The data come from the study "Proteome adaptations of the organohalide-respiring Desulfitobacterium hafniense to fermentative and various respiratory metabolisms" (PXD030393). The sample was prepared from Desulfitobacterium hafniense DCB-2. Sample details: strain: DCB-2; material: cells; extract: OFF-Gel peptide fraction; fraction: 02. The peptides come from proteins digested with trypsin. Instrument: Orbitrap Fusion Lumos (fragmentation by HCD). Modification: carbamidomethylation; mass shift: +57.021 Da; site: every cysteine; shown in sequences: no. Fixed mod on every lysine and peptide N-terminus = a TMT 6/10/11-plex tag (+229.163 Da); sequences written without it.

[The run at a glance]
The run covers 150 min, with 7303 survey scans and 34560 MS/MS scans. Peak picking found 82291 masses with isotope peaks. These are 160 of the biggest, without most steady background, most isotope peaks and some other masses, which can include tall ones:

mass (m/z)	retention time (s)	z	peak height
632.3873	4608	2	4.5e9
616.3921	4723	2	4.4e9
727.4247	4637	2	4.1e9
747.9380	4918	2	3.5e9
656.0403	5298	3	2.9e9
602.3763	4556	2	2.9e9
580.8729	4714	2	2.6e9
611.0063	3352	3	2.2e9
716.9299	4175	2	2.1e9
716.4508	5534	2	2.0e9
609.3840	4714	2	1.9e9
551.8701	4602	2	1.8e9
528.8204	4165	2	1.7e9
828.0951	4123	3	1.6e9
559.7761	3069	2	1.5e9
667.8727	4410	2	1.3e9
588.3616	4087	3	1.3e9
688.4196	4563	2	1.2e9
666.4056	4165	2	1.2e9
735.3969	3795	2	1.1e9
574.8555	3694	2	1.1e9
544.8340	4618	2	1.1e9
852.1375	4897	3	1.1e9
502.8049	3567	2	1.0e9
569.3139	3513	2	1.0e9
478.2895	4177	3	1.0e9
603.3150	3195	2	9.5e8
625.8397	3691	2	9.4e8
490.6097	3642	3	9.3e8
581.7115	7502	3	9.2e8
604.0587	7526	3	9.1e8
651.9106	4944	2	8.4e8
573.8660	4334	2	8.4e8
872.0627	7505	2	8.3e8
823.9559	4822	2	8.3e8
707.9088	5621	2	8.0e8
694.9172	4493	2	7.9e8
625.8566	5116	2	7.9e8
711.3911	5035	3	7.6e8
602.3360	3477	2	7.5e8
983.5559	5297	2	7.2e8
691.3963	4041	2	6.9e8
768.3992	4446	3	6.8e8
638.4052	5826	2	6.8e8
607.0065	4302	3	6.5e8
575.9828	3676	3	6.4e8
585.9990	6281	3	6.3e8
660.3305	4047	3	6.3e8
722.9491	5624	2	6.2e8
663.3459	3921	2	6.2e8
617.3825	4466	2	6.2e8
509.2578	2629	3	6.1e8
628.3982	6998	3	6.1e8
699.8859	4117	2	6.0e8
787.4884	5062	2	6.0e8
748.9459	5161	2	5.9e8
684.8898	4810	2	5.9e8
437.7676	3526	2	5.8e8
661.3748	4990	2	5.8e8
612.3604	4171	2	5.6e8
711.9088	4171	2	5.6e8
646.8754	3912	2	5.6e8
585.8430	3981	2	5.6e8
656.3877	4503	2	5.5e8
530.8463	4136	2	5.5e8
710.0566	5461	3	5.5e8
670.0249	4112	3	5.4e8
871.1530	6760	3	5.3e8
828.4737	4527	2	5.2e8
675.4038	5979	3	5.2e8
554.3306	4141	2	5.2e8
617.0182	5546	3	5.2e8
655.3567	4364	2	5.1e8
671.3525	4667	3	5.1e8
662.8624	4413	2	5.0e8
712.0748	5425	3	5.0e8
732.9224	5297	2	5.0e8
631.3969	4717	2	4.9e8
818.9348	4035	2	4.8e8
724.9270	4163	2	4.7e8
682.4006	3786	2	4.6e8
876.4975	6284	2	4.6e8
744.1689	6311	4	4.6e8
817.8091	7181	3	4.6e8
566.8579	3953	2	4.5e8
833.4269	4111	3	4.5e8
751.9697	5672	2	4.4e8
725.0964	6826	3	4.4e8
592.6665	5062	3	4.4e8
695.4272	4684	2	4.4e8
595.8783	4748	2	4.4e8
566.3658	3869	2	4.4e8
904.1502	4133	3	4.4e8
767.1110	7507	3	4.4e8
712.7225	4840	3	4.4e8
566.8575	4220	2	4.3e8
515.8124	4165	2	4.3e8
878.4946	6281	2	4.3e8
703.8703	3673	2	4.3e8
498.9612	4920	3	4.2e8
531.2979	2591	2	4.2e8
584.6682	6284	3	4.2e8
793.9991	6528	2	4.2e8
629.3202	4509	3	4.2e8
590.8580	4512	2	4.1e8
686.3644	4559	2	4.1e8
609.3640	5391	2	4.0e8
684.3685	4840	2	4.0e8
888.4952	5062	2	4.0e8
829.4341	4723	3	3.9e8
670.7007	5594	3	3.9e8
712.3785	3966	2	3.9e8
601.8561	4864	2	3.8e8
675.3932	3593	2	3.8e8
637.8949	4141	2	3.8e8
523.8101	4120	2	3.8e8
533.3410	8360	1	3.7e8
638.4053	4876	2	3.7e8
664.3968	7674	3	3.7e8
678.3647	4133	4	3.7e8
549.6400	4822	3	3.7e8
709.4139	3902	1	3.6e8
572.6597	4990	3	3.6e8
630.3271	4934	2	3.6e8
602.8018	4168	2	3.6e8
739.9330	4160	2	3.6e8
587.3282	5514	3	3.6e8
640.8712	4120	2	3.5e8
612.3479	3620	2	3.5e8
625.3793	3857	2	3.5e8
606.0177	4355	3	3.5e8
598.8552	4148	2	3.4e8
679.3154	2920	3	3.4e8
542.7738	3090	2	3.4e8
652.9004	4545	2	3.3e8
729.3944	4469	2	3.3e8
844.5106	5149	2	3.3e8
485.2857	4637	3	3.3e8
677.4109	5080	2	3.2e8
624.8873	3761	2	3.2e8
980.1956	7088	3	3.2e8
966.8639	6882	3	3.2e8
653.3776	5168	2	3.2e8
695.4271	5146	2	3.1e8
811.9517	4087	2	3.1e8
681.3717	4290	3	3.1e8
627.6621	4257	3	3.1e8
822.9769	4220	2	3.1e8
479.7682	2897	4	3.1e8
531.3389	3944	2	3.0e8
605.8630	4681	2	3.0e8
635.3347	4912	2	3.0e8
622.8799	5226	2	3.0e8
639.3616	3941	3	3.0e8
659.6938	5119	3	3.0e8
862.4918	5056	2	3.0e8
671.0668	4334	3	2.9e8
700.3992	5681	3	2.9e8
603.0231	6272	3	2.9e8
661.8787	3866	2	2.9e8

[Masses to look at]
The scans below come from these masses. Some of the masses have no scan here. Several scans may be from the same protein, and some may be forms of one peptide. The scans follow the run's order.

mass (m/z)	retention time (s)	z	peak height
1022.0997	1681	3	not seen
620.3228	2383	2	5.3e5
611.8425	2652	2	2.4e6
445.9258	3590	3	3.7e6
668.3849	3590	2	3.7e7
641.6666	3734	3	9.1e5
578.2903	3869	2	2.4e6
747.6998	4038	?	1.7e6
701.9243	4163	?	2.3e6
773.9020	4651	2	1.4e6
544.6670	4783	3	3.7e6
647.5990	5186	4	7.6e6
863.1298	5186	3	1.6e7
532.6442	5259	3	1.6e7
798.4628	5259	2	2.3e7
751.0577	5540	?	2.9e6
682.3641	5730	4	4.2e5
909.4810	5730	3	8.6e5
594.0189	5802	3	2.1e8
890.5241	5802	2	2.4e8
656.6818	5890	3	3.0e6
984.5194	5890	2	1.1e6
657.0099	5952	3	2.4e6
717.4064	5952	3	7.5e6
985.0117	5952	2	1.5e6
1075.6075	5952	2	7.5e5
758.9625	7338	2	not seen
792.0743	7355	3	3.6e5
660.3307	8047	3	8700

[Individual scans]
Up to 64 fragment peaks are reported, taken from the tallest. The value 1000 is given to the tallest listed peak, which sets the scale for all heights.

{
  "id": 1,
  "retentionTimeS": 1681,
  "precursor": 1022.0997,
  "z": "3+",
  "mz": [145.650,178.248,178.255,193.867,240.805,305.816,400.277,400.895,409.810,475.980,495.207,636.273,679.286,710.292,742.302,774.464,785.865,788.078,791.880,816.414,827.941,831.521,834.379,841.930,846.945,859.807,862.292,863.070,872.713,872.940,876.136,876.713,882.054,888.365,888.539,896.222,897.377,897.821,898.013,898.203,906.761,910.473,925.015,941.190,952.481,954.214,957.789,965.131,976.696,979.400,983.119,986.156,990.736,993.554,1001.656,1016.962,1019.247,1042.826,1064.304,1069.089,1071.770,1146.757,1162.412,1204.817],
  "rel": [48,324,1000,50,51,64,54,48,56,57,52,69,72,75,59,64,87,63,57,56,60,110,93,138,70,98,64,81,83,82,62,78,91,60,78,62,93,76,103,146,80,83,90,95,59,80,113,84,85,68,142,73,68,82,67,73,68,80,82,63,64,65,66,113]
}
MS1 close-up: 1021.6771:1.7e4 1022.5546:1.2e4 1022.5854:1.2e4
Call: not identified

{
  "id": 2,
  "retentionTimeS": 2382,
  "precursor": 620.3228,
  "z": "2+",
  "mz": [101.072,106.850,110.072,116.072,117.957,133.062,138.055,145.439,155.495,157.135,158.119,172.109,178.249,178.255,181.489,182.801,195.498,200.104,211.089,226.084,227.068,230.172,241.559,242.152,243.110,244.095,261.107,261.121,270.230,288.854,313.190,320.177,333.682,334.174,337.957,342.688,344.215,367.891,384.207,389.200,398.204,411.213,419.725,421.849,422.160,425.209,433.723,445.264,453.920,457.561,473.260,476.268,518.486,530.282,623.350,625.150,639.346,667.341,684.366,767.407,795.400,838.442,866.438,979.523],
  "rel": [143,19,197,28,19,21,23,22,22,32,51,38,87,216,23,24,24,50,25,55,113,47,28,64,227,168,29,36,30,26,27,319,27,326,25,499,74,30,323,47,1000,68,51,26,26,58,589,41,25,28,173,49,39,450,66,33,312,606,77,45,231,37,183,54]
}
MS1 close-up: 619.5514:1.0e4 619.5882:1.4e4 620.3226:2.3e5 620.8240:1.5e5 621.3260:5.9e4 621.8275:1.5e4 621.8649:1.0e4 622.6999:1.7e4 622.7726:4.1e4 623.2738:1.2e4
Call: NEGHQAIQN
Confidence in the match: 0.99
Other possibilities: none close
Protein: Rubrerythrin (Dhaf_0382, B8G1S6)
Labelled peaks: b5^2 = 398.204, b4 = 667.341, b6^2 = 433.723, b3 = 530.282, b4^2 = 334.174, a4 = 639.346, b5 = 795.400, y2-H2O = 243.110, imm H = 110.072, b6 = 866.438, b2 = 473.260, y2-NH3 = 244.095, imm Q = 101.072, b1 = 344.215, internal IQ = 242.152, b6-NH3^2 = 425.209, b7 = 979.523, internal QA = 200.104, b5-H2O^2 = 389.200, cleaved tag = 230.172, a5 = 767.407, a2 = 445.264, internal QA-CO = 172.109, a6 = 838.442, y2 = 261.121, internal QAI = 313.190, y1 = 133.062

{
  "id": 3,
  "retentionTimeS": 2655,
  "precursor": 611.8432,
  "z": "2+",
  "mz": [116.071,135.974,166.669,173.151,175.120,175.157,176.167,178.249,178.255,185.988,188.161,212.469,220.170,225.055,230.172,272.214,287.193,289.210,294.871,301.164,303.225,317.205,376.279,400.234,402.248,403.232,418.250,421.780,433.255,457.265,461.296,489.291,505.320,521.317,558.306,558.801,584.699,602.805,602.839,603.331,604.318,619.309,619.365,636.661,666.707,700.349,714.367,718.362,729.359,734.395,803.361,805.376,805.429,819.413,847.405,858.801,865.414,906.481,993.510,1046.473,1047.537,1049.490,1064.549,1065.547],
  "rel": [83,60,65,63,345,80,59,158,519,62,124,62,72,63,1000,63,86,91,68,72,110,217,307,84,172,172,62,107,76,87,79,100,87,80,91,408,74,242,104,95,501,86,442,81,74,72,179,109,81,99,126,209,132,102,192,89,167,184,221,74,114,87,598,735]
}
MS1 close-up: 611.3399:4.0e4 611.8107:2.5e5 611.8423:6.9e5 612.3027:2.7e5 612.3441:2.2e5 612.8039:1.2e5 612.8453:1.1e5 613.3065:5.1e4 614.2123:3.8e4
Call: STADNEK
Confidence in the match: 0.99
Other possibilities: none close
Protein: Rubrerythrin (Dhaf_0382, B8G1S6)
Labelled peaks: cleaved tag = 230.172, b4 = 604.318, y3 = 619.365, y1 = 376.279, b1 = 317.205, b6 = 847.405, y6 = 906.481, y5 = 805.429, b5 = 718.362, precursor-H2O^2 = 602.839, a6 = 819.413, b3 = 489.291, y4 = 734.395, precursor-NH3^2 = 603.331, a1 = 289.210, y2 = 505.320, a3 = 461.296, b5-H2O = 700.349, b2 = 418.250

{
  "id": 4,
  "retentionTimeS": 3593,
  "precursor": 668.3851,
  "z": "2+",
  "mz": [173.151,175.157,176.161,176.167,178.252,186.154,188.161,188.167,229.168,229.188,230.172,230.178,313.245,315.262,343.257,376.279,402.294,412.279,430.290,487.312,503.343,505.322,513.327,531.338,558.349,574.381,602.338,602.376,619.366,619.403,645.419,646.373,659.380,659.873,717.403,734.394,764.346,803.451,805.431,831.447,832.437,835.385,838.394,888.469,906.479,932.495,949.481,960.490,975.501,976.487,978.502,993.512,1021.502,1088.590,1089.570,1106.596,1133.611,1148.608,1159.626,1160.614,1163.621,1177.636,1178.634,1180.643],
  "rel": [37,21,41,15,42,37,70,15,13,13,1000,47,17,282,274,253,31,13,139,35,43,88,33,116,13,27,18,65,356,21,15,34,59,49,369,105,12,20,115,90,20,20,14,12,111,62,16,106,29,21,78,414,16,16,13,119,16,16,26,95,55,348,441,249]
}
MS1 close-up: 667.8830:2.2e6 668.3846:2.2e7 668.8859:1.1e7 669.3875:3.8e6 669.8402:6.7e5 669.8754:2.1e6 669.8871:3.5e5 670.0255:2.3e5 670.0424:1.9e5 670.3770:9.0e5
Compared with scan 3, this peptide measures about 113.08 Da heavier. The peaks in common include scan 3's y1, y2, y3, y4, y5 and y6. Shifted by that mass: that scan's b1 to 430.290 (b2 here), b2 to 531.338 (b3 here), b3 to 602.376 (b4 here), b4 to 717.403 (b5 here), b5 to 831.447 (b6 here).
Call: ISTADNEK
Confidence in the match: 0.99
Other possibilities: none close
Protein: Rubrerythrin (Dhaf_0382, B8G1S6)
Labelled peaks: cleaved tag = 230.172, y7 = 993.512, b5 = 717.403, y3 = 619.366, a1 = 315.262, b1 = 343.257, y1 = 376.279, b2 = 430.290, b3 = 531.338, y5 = 805.431, y6 = 906.479, b7 = 960.490, y4 = 734.394, b6 = 831.447, y2 = 505.322, b4 = 602.376, a7 = 932.495, precursor-H2O^2 = 659.380, precursor-NH3^2 = 659.873, a3 = 503.343, y2-H2O = 487.312, b3-H2O = 513.327, a2 = 402.294, y7-H2O = 975.501, a4 = 574.381, y7-NH3 = 976.487, a6 = 803.451, y3-NH3 = 602.338, b2-H2O = 412.279, y6-H2O = 888.469

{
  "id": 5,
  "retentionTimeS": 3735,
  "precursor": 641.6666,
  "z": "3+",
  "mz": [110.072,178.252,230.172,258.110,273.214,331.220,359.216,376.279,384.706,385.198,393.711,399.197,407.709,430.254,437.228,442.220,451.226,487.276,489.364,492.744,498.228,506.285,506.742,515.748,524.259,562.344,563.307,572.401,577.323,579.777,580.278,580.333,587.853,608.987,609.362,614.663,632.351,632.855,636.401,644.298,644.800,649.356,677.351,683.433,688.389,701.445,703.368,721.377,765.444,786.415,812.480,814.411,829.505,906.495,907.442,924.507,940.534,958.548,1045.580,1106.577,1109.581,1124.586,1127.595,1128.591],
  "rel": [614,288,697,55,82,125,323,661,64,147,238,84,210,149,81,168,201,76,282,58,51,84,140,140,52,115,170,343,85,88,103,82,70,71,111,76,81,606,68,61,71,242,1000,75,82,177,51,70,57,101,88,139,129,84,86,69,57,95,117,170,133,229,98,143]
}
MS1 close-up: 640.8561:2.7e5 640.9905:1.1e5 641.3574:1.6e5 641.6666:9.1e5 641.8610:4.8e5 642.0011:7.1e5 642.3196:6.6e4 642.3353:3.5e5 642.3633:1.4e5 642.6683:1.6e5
Call: EFGNHSEQEM(ox)IK
Confidence in the match: 0.99
Other possibilities: none close
Protein: histidine kinase (Dhaf_2790, B8FX95)
Labelled peaks: b4 = 677.351, cleaved tag = 230.172, y1 = 376.279, imm H = 110.072, y3-CH4SO = 572.401, b1 = 359.216, y2 = 489.364, a4 = 649.356, b5^2 = 407.709, b6^2 = 451.226, y4-CH4SO = 701.445, b3 = 563.307, b6-H2O^2 = 442.220, b7^2 = 515.748, b7-H2O^2 = 506.742, b5 = 814.411, y7 = 1109.581, y5-CH4SO = 829.505, a1 = 331.220, y7-CH4SO = 1045.580, b8^2 13C = 580.278, a5 = 786.415, y6-CH4SO = 958.548, b8^2 = 579.777, b5-NH3^2 = 399.197, b2 = 506.285, b9^2 13C = 644.800, y3 = 636.401, b9^2 = 644.298, y4 = 765.444, internal EQ = 258.110

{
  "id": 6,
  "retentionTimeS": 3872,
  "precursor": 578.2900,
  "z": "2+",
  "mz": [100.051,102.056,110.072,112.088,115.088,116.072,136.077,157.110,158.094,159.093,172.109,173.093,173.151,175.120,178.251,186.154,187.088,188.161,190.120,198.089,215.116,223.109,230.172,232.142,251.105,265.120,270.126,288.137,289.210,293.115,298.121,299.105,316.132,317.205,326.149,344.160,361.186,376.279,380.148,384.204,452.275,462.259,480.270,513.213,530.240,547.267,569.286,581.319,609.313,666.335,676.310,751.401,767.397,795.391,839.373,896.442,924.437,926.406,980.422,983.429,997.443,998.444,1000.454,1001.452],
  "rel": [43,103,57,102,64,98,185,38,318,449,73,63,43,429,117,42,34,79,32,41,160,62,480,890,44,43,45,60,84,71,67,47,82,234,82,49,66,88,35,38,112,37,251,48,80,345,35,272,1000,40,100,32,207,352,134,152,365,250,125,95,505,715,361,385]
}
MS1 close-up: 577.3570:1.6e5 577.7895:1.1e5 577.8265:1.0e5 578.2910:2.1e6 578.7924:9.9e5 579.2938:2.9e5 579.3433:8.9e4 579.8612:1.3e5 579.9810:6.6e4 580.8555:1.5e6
Call: SYEWEGR
Confidence in the match: 0.99
Other possibilities: none close
Protein: Putative zinc-finger domain-containing protein (Dhaf_3163, B8G1D3)
Labelled peaks: b3 = 609.313, y2 = 232.142, cleaved tag = 230.172, imm W = 159.093, y1 = 175.120, b5 = 924.437, b4 = 795.391, y4 = 547.267, y1-NH3 = 158.094, a3 = 581.319, b2 = 480.270, b1 = 317.205, a4 = 767.397, imm Y = 136.077, y2-NH3 = 215.116, a5 = 896.442, y6 = 839.373, a2 = 452.275, imm E = 102.056, imm R-NH3 = 112.088, y5 = 676.310, a1 = 289.210, internal EW = 316.132, y4-NH3 = 530.240, internal YE = 293.115, internal EW-H2O = 298.121, y3 = 361.186, internal EW-CO = 288.137, y3-NH3 = 344.160, internal YE-CO = 265.120, y1-H2O = 157.110, b2-H2O = 462.259, precursor-H2O^2 = 569.286

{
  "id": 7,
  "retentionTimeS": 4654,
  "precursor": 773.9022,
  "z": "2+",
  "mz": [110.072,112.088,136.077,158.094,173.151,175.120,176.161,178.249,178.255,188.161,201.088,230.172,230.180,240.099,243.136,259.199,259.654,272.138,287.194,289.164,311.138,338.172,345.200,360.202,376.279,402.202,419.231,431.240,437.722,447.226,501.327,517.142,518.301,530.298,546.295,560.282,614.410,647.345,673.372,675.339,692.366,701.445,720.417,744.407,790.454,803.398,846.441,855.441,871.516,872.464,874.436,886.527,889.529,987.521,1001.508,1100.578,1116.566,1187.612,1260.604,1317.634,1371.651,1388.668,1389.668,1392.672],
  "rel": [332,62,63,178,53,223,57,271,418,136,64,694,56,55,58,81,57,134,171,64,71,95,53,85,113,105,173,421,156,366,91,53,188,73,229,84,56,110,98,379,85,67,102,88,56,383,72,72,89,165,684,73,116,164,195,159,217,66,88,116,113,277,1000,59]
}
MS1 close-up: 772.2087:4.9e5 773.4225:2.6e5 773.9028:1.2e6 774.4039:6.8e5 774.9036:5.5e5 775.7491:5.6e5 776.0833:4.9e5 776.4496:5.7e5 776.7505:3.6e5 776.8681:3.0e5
Call: GCVEQAIEAAGGR
Confidence in the match: 0.99
Other possibilities: none close
Protein: Urocanate reductase (Dhaf_1658, B8FPP0)
Labelled peaks: cleaved tag = 230.172, b6 = 874.436, y5 = 431.240, b5 = 803.398, b4 = 675.339, b2 = 447.226, b3 = 546.295, y1 = 175.120, b8 = 1116.566, y10 = 1001.508, a3 = 518.301, y1-NH3 = 158.094, a2 = 419.231, b1 = 287.194, y9 = 872.464, b7 = 987.521, y11 = 1100.578, y3-NH3 = 272.138, a4 = 647.345, y7 = 673.372, y12 = 1260.604, y8 = 744.407, y4 = 360.202, y6 = 560.282, a1 = 259.199, a6 = 846.441, y9-NH3 = 855.441, b9 = 1187.612, internal EA = 201.088, y3 = 289.164, imm R-NH3 = 112.088, internal IE = 243.136

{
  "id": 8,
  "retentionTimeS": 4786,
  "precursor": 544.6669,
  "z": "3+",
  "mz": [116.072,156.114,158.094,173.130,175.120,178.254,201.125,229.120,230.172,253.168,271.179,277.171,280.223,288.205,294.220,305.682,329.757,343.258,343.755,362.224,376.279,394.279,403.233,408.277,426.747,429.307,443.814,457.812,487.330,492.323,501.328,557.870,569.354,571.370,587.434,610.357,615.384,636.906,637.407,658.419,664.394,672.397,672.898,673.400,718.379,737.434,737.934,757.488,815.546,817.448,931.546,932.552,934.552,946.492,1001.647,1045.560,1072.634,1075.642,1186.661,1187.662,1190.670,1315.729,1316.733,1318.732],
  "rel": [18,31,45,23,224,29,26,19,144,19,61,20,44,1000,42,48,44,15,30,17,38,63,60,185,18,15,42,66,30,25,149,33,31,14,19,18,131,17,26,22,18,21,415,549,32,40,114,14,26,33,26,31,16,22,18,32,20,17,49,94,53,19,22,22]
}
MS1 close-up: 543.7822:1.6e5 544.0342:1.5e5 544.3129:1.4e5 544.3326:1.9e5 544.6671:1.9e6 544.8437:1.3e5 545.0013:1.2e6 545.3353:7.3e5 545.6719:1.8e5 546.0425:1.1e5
Call: KVEVSIDDIR
Confidence in the match: 0.99
Other possibilities: none close
Protein: t-SNARE coiled-coil homology domain-containing protein (Dhaf_4211, B8FTX6)
Labelled peaks: y2 = 288.205, b8^2 13C = 673.400, b8^2 = 672.898, y1 = 175.120, b3^2 = 408.277, b5^2 = 501.328, cleaved tag = 230.172, b7^2 = 615.384, b4^2 = 457.812, y2-NH3 = 271.179, y3 = 403.233, y1-NH3 = 158.094, b1^2 = 294.220, b6^2 = 557.870, y7 = 817.448, y6 = 718.379, y9 = 1045.560, b2^2 = 343.755, internal SI = 201.125, b3 = 815.546, b5-H2O^2 = 492.323, internal SI-CO = 173.130, y8 = 946.492, internal VE = 229.120, b1 = 587.434, b5 = 1001.647

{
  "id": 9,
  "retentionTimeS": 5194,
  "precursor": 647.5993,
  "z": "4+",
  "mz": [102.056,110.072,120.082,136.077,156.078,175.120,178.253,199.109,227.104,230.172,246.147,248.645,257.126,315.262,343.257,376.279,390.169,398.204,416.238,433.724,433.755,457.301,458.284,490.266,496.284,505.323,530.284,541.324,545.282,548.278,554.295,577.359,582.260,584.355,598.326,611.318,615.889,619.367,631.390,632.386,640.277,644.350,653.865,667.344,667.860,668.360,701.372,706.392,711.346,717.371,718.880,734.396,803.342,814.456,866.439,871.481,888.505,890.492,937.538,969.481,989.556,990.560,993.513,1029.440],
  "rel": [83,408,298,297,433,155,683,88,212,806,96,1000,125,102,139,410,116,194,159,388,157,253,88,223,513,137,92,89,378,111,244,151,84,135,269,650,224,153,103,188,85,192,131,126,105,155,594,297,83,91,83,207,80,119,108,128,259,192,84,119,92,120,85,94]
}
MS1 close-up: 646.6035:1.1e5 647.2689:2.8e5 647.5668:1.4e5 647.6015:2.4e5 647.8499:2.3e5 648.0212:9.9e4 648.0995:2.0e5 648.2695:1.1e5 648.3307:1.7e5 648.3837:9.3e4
Compared with scan 4, the neutral mass is about 1251.61 Da heavier. Shared peaks include scan 4's y1, y2, y3, y4 and y7.
Call: NEGHQAIQNIFISTADNEK
Confidence in the match: 0.99
Other possibilities: none close
Protein: Rubrerythrin (Dhaf_0382, B8G1S6)
Labelled peaks: cleaved tag = 230.172, b9^2 = 611.318, y1 = 376.279, imm H = 110.072, b6^2 = 433.724, imm F = 120.082, b8^2 = 554.295, b7^2 = 490.266, y4 = 734.396, b5^2 = 398.204, b10^2 13C = 668.360, y3 = 619.367, y2 = 505.323, b4 = 667.344, b6 = 866.439, b10^2 = 667.860, b3 = 530.284, y4-NH3 = 717.371, y7 = 993.513, imm E = 102.056

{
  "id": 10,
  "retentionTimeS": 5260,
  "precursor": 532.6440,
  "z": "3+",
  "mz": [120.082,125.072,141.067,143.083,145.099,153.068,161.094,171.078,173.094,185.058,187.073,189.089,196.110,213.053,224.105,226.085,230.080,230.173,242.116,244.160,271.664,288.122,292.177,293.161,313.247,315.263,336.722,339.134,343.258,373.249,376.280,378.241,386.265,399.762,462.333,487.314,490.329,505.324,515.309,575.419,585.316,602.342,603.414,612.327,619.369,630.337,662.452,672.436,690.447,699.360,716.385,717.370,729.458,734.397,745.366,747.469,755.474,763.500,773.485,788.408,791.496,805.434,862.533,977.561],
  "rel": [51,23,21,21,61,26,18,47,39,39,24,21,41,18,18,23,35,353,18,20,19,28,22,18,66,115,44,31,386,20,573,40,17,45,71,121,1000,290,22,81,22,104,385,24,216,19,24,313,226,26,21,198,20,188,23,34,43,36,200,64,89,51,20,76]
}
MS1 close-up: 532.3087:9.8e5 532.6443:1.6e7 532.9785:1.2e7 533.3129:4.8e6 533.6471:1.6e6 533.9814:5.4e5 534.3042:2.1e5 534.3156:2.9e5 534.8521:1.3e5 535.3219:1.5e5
Relative to scan 4, this peptide measures about 260.15 Da heavier. Recurring here: scan 4's b1, y1, y2, y3, y4 and y5. Moved by the same mass: that scan's b2 to 690.447 (b4 here), b3 to 791.496 (b5 here), b4 to 862.533 (b6 here), b5 to 977.561 (b7 here).
Call: IFISTADNEK
Confidence in the match: 0.99
Other possibilities: none close
Protein: Rubrerythrin (Dhaf_0382, B8G1S6)
Labelled peaks: b2 = 490.329, y1 = 376.280, b1 = 343.258, b3 = 603.414, cleaved tag = 230.173, b4-H2O = 672.436, y2 = 505.324, b4 = 690.447, y3 = 619.369, b5-H2O = 773.485, y4-NH3 = 717.370, y4 = 734.397, y2-H2O = 487.314, a1 = 315.263, y3-NH3 = 602.342, b5 = 791.496, a3 = 575.419, b7 = 977.561, a2 = 462.333, y5-NH3 = 788.408, internal TA-CO = 145.099, imm F = 120.082, y5 = 805.434, internal ST-H2O = 171.078, internal TA = 173.094, a5 = 763.500, internal DN = 230.080, internal TAD = 288.122, internal AD = 187.073, a4 = 662.452, y4-H2O = 716.385, internal ST = 189.089, y2-H2O^2 = 244.160, b6 = 862.533, internal ST-CO = 161.094

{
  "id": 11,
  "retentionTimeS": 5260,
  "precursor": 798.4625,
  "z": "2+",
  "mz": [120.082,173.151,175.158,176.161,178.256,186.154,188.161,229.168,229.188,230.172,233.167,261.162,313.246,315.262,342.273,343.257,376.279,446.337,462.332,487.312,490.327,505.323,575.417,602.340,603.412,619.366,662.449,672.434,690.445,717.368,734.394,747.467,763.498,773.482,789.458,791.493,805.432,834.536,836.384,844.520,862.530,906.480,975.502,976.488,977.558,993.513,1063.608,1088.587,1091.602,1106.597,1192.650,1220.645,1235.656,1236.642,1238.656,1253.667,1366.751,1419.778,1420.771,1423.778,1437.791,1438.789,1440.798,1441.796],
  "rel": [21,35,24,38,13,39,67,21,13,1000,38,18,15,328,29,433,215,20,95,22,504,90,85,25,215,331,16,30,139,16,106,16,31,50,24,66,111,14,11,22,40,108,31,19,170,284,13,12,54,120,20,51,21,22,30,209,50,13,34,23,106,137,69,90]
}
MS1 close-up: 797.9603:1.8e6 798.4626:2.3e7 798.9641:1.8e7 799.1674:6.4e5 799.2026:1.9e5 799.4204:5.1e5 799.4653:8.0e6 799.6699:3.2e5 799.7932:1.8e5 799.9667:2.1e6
Same neutral mass as scan 10, in a different charge state and at about the same time. The peaks in common include scan 10's b5, b6, b7, y1, y2, y3, y4 and y5.
Call: IFISTADNEK
Confidence in the match: 0.99
Other possibilities: none close
Protein: Rubrerythrin (Dhaf_0382, B8G1S6)
Labelled peaks: cleaved tag = 230.172, b2 = 490.327, b1 = 343.257, y3 = 619.366, a1 = 315.262, y7 = 993.513, y1 = 376.279, b3 = 603.412, y9 = 1253.667, b7 = 977.558, b4 = 690.445, y8 = 1106.597, y5 = 805.432, y6 = 906.480, y4 = 734.394, a2 = 462.332, y2 = 505.323, a3 = 575.417, b5 = 791.493, b8 = 1091.602, b9 = 1220.645, b5-H2O = 773.482, b6 = 862.530, internal FI-CO = 233.167, y7-H2O = 975.502, a5 = 763.498, b4-H2O = 672.434, y3-NH3 = 602.340, precursor-H2O^2 = 789.458, b6-H2O = 844.520, y2-H2O = 487.312, y9-NH3 = 1236.642, y9-H2O = 1235.656, imm F = 120.082, a9 = 1192.650, y7-NH3 = 976.488, internal FI = 261.162, y4-NH3 = 717.368, a4 = 662.449, a6 = 834.536, a8 = 1063.608, y8-H2O = 1088.587

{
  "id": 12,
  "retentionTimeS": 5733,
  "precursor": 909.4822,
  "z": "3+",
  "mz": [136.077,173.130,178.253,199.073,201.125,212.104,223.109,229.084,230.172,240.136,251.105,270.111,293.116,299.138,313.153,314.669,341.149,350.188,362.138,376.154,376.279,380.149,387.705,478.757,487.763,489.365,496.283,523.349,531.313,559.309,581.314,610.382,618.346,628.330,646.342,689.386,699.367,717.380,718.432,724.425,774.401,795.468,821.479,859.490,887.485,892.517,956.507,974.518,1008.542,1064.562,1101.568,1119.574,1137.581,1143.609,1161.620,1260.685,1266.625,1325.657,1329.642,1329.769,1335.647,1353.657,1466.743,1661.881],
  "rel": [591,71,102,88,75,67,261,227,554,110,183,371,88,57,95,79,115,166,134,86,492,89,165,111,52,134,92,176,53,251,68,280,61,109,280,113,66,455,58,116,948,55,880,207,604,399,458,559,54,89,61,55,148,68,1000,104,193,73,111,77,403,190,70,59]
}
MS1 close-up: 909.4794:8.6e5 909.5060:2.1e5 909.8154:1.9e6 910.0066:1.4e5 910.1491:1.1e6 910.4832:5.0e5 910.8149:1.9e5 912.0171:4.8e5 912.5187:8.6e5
Call: SGGQSAGLSYESIVPGDAPNSFK
Confidence in the match: 0.99
Other possibilities: none close
Protein: Putative zinc-finger domain-containing protein (Dhaf_3163, B8G1D3)
Labelled peaks: y9 = 1161.620, b7 = 774.401, y5 = 821.479, b8 = 887.485, imm Y = 136.077, b9 = 974.518, cleaved tag = 230.172, y1 = 376.279, b9-H2O = 956.507, b6 = 717.380, b12-H2O = 1335.647, y6 = 892.517, internal PGD = 270.111, y3 = 610.382, b5 = 646.342, internal SY-CO = 223.109, b4 = 559.309, a8 = 859.490, b11 = 1266.625, b12 = 1353.657, internal SY = 251.105, y2 = 523.349, b10 = 1137.581, internal SYE-H2O = 362.138, y4 = 724.425, internal PGDA = 341.149, a6 = 689.386, b5-H2O = 628.330, y10 = 1260.685, y8 = 1064.562, internal SYE = 380.149, internal YE = 293.116, internal LS = 201.125, a12 = 1325.657, internal LS-CO = 173.130, b13 = 1466.743, y9-H2O = 1143.609, y9^2 = 581.314, internal PN = 212.104, b6-H2O = 699.367, a5 = 618.346, internal PNS = 299.138, b10-H2O = 1119.574, a4 = 531.313

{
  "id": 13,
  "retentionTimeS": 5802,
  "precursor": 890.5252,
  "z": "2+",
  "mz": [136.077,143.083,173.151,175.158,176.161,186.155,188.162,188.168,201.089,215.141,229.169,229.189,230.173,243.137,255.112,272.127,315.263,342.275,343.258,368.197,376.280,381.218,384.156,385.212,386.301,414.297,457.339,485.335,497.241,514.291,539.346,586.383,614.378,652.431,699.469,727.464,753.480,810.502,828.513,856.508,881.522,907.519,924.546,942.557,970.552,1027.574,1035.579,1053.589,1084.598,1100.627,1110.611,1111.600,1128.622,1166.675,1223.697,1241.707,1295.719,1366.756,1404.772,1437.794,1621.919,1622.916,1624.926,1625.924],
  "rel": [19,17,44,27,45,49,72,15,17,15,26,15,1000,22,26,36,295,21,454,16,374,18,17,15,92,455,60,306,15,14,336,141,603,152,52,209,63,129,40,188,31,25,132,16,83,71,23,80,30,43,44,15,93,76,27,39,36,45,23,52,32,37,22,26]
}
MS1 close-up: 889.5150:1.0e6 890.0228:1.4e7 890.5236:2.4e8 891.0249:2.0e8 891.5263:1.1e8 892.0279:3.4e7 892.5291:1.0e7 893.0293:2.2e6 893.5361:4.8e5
Call: LAAELENGTLYK
Confidence in the match: 0.99
Other possibilities: none close
Protein: Rubrerythrin (Dhaf_0382, B8G1S6)
Labelled peaks: cleaved tag = 230.173, b4 = 614.378, b2 = 414.297, b1 = 343.258, y1 = 376.280, y2 = 539.346, b3 = 485.335, a1 = 315.263, b5 = 727.464, b6 = 856.508, y3 = 652.431, a4 = 586.383, y6 = 924.546, y5 = 810.502, b9 = 1128.622, a2 = 386.301, b7 = 970.552, y7 = 1053.589, y8 = 1166.675, b8 = 1027.574, y4 = 753.480, a3 = 457.339, y11 = 1437.794, a5 = 699.469, y10 = 1366.756, b9-H2O = 1110.611, a9 = 1100.627, a6 = 828.513, b10 = 1241.707, y9 = 1295.719, internal AAE = 272.127, precursor-H2O^2 = 881.522, b10-H2O = 1223.697, y6-NH3 = 907.519, b11 = 1404.772, y7-H2O = 1035.579, internal EL = 243.137, imm Y = 136.077, internal AE = 201.089, internal AA = 143.083, a7 = 942.557, internal AAEL = 385.212, b9-NH3 = 1111.600, internal TL = 215.141

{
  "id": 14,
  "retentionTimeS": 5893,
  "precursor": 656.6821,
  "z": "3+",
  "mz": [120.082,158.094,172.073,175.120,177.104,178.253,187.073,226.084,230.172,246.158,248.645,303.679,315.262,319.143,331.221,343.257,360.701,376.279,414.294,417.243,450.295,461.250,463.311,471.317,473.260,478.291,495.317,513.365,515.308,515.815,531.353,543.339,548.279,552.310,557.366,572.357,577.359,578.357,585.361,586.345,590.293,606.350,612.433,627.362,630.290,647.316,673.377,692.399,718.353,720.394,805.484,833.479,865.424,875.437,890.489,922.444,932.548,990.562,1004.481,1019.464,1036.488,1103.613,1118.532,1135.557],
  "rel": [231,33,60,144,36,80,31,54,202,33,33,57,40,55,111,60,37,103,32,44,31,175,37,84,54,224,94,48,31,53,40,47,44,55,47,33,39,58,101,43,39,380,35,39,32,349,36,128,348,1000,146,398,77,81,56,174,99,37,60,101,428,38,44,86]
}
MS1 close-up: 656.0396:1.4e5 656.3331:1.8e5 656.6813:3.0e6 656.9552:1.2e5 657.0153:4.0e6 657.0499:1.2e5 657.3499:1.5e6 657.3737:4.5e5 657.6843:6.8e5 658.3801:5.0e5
Call: TFQNLVNGFAGESQAR
Confidence in the match: 0.99
Other possibilities: none close
Protein: Rubrerythrin (Dhaf_0382, B8G1S6)
Labelled peaks: b4 = 720.394, y10 = 1036.488, b5 = 833.479, b3 = 606.350, y6 = 647.316, y7 = 718.353, imm F = 120.082, b2 = 478.291, cleaved tag = 230.172, y4 = 461.250, y9 = 922.444, a5 = 805.484, y1 = 175.120, a4 = 692.399, b1 = 331.221, y10-NH3 = 1019.464, b6 = 932.548, y11 = 1135.557, y8 = 865.424, internal NG = 172.073, a3 = 578.357, internal NGF = 319.143, y11-NH3 = 1118.532, y5 = 590.293, b8 = 1103.613, y2 = 246.158, y1-NH3 = 158.094, y6-NH3 = 630.290, a2 = 450.295, internal GE = 187.073

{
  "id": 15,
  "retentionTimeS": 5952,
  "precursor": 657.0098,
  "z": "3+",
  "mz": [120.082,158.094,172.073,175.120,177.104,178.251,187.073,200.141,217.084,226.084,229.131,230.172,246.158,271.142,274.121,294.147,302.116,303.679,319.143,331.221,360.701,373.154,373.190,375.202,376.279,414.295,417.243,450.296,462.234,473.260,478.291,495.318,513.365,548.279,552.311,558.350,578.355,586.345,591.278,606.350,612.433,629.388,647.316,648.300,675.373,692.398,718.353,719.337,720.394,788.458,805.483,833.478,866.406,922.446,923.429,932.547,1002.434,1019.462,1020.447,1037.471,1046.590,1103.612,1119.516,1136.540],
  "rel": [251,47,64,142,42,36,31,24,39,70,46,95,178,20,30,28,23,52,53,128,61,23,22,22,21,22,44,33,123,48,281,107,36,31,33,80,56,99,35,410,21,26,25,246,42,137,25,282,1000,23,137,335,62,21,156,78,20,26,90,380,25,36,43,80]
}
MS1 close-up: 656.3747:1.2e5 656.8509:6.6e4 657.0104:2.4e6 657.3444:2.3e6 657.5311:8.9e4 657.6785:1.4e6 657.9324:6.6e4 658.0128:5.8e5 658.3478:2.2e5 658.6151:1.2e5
Against scan 14, the neutral mass is about 0.98 Da heavier. Recurring here: that scan's b2, b3, b4, b5, b6, b8, y1 and y2. Moved by the same mass: scan 14's y4 to 462.234, y5 to 591.278, y6 to 648.300, y7 to 719.337, y8 to 866.406.
Call: TFQNLVNGFAGESQ(deam)AR
Confidence in the match: 0.99
Other possibilities: none close
Protein: Rubrerythrin (Dhaf_0382, B8G1S6)
Labelled peaks: b4 = 720.394, b3 = 606.350, y10 = 1037.471, b5 = 833.478, y7 = 719.337, b2 = 478.291, imm F = 120.082, y6 = 648.300, y2 = 246.158, y9 = 923.429, y1 = 175.120, a5 = 805.483, a4 = 692.398, b1 = 331.221, y4 = 462.234, cleaved tag = 230.172, y10-NH3 = 1020.447, y11 = 1136.540, b6 = 932.547, internal NG = 172.073, y8 = 866.406, a3 = 578.355, internal NGF = 319.143, y1-NH3 = 158.094, y2-NH3 = 229.131, y11-NH3 = 1119.516, internal ES = 217.084, b8 = 1103.612, y5 = 591.278, a2 = 450.296, internal GE = 187.073, y10-H2O = 1019.462, b7 = 1046.590, y3 = 375.202, internal VNG = 271.142

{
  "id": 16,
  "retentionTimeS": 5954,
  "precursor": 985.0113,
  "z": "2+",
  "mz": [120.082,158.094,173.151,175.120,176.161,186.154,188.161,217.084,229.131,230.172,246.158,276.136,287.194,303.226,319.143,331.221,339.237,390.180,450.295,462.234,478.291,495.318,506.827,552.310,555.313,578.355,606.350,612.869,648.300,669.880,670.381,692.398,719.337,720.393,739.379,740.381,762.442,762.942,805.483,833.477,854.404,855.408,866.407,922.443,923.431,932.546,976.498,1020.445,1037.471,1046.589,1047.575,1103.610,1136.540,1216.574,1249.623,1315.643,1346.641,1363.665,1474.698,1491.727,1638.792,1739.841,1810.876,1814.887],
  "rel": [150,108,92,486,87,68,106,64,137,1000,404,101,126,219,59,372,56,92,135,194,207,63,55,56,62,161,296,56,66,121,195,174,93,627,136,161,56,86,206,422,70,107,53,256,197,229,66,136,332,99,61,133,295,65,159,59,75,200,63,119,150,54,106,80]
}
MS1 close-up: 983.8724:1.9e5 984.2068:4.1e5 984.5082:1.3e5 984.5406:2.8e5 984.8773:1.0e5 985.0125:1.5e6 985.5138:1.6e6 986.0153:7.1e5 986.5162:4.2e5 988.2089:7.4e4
Same neutral mass as scan 15, in a different charge state and at about the same time. The peaks in common include that scan's y2, y4, y6, y7, y8, y9, y10 and y11.
Call: TFQNLVNGFAGESQ(deam)AR
Confidence in the match: 0.98
Other possibilities: none close
Protein: Rubrerythrin (Dhaf_0382, B8G1S6)
Labelled peaks: cleaved tag = 230.172, b4 = 720.393, y1 = 175.120, b5 = 833.477, y2 = 246.158, b1 = 331.221, y10 = 1037.471, b3 = 606.350, y11 = 1136.540, b6 = 932.546, a1 = 303.226, b2 = 478.291, a5 = 805.483, y13 = 1363.665, y9 = 923.431, y4 = 462.234, a4 = 692.398, a3 = 578.355, y12 = 1249.623, y15 = 1638.792, imm F = 120.082, y2-NH3 = 229.131, y10-NH3 = 1020.445, a2 = 450.295, b8 = 1103.610, y14 = 1491.727, y1-NH3 = 158.094, internal FQ = 276.136, b7 = 1046.589, y7 = 719.337, internal FQN = 390.180, y13-NH3 = 1346.641, precursor-NH3^2 = 976.498, y6 = 648.300, internal ES = 217.084, y14-NH3 = 1474.698, internal NGF = 319.143, y8 = 866.407

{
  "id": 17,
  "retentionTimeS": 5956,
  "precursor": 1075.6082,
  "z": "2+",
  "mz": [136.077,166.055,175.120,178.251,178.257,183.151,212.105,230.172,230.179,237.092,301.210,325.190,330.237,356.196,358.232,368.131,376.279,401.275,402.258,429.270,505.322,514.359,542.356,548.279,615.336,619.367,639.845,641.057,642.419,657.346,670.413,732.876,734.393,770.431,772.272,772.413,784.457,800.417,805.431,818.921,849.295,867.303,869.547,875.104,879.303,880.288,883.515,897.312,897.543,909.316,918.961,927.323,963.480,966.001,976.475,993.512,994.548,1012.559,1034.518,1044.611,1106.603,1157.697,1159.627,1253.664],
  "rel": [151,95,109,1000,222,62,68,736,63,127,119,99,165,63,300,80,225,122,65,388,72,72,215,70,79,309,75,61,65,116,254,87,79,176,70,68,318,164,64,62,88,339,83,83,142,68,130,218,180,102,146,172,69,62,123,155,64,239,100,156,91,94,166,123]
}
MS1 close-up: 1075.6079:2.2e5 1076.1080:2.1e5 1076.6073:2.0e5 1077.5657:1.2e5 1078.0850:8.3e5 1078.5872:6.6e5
Relative to scan 9, this peptide measures about 437.17 Da lighter. The peaks in common include that scan's y1, y2, y3, y4 and y7. Moved by the same mass: scan 9's b6 to 429.270 (b2 here).
Call: QAIQNIFISTADNEK
Confidence in the match: 0.99
Other possibilities: none close
Protein: Rubrerythrin (Dhaf_0382, B8G1S6)
Labelled peaks: cleaved tag = 230.172, b2 = 429.270, b5 = 784.457, y3 = 619.367, b1 = 358.232, b4 = 670.413, y1 = 376.279, b3 = 542.356, b6 = 897.543, a1 = 330.237, b7 = 1044.611, y7 = 993.512, y9 = 1253.664, a2 = 401.275, b8 = 1157.697, y8 = 1106.603, a6 = 869.547, y4 = 734.393, y2 = 505.322, a3 = 514.359, a4 = 642.419, y5 = 805.431, internal IQN = 356.196

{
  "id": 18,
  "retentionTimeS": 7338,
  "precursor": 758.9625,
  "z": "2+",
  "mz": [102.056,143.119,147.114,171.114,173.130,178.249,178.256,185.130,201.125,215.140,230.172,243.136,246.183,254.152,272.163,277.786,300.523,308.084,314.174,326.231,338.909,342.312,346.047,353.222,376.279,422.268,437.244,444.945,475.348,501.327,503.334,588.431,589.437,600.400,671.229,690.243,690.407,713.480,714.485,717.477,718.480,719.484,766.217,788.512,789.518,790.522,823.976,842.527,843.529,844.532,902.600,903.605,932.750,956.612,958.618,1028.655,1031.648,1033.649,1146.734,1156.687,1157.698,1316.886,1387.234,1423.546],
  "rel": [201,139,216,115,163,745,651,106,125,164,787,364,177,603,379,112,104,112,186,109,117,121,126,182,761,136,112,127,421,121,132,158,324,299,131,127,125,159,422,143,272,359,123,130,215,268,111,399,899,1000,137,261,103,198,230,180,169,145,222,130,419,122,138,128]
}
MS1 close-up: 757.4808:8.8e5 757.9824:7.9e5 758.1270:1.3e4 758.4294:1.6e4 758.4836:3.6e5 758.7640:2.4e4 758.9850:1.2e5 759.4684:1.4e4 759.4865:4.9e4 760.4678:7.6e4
Call: unidentified

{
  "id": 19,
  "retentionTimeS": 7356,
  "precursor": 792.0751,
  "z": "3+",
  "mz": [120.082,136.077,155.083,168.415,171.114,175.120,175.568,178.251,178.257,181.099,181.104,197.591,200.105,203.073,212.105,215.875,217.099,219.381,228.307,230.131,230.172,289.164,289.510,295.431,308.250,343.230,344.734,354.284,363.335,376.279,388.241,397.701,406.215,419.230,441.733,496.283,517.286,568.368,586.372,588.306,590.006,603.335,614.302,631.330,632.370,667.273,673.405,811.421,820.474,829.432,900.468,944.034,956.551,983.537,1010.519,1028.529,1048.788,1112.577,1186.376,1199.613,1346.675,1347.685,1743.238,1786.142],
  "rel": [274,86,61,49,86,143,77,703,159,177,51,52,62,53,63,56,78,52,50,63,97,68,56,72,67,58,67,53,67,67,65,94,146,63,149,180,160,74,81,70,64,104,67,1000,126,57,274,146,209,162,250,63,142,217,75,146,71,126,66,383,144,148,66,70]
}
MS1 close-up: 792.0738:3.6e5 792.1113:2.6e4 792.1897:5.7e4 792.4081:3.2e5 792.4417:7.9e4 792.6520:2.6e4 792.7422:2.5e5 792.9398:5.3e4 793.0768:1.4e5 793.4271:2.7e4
Call: GETNPTAQFSEYFSALLNR
Confidence in the match: 0.98
Other possibilities: none close
Protein: Uncharacterized protein (Dhaf_4512, B8FWL5)
Labelled peaks: b4 = 631.330, y10 = 1199.613, imm F = 120.082, y6 = 673.405, b7 = 900.468, y8 = 983.537, y7 = 820.474, b6 = 829.432, b3 = 517.286, y11 13C = 1347.685, b8 = 1028.529, b6-H2O = 811.421, y11 = 1346.675, y1 = 175.120, y9 = 1112.577, a4 = 603.335, cleaved tag = 230.172, imm Y = 136.077, y5 = 586.372, b8-H2O = 1010.519, y2 = 289.164, b4-NH3 = 614.302, a2 = 388.241, internal NP = 212.105, internal FSAL = 419.230, internal AQ = 200.105

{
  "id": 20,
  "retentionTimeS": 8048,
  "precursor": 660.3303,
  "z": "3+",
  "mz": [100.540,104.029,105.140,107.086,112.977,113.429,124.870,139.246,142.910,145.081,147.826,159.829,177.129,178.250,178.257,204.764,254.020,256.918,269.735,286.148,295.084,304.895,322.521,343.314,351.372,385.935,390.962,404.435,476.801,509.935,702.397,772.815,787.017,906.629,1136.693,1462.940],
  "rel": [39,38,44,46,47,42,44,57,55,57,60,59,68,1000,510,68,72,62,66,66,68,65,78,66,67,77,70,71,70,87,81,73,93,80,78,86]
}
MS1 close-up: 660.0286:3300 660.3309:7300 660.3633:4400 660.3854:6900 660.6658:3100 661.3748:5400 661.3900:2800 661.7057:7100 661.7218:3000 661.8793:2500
Call: none found

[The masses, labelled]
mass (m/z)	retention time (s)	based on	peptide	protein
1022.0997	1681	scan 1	unassigned	-
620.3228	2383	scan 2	NEGHQAIQN	Rubrerythrin (B8G1S6)
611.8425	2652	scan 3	STADNEK	Rubrerythrin (B8G1S6)
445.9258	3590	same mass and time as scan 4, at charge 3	ISTADNEK	Rubrerythrin (B8G1S6)
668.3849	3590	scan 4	ISTADNEK	Rubrerythrin (B8G1S6)
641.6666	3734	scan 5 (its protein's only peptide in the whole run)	EFGNHSEQEM(ox)IK	histidine kinase (B8FX95) (rests on one peptide)
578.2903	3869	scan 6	SYEWEGR	Putative zinc-finger domain-containing protein (B8G1D3)
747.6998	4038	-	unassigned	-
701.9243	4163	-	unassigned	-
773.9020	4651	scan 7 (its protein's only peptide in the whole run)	GCVEQAIEAAGGR	Urocanate reductase (B8FPP0) (rests on one peptide)
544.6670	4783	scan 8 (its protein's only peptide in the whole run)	KVEVSIDDIR	t-SNARE coiled-coil homology domain-containing protein (B8FTX6) (rests on one peptide)
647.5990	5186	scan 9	NEGHQAIQNIFISTADNEK	Rubrerythrin (B8G1S6)
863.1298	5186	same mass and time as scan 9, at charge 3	NEGHQAIQNIFISTADNEK	Rubrerythrin (B8G1S6)
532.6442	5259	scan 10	IFISTADNEK	Rubrerythrin (B8G1S6)
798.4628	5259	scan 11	IFISTADNEK	Rubrerythrin (B8G1S6)
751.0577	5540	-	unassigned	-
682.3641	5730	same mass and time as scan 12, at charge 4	SGGQSAGLSYESIVPGDAPNSFK	Putative zinc-finger domain-containing protein (B8G1D3)
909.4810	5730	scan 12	SGGQSAGLSYESIVPGDAPNSFK	Putative zinc-finger domain-containing protein (B8G1D3)
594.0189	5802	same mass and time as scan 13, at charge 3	LAAELENGTLYK	Rubrerythrin (B8G1S6)
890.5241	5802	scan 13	LAAELENGTLYK	Rubrerythrin (B8G1S6)
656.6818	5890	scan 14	TFQNLVNGFAGESQAR	Rubrerythrin (B8G1S6)
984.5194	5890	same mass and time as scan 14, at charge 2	TFQNLVNGFAGESQAR	Rubrerythrin (B8G1S6)
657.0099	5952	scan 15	TFQNLVNGFAGESQ(deam)AR	Rubrerythrin (B8G1S6)
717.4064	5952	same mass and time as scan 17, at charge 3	QAIQNIFISTADNEK	Rubrerythrin (B8G1S6)
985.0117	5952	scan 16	TFQNLVNGFAGESQ(deam)AR	Rubrerythrin (B8G1S6)
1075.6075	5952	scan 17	QAIQNIFISTADNEK	Rubrerythrin (B8G1S6)
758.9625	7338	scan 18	unassigned	-
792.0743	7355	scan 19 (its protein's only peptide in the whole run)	GETNPTAQFSEYFSALLNR	Uncharacterized protein (B8FWL5) (rests on one peptide)
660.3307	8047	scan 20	unassigned	-

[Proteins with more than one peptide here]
- Scans 2, 3, 4, 9, 10, 11, 13, 14, 15, 16 and 17: 8 peptides of Rubrerythrin (Dhaf_0382, B8G1S6). These scans cover residues 8-23, 35-53 and 141-152 of its 194 residues.
- Scans 6 and 12: 2 peptides of Putative zinc-finger domain-containing protein (Dhaf_3163, B8G1D3). These scans cover residues 286-292 and 329-351 of its 525 residues.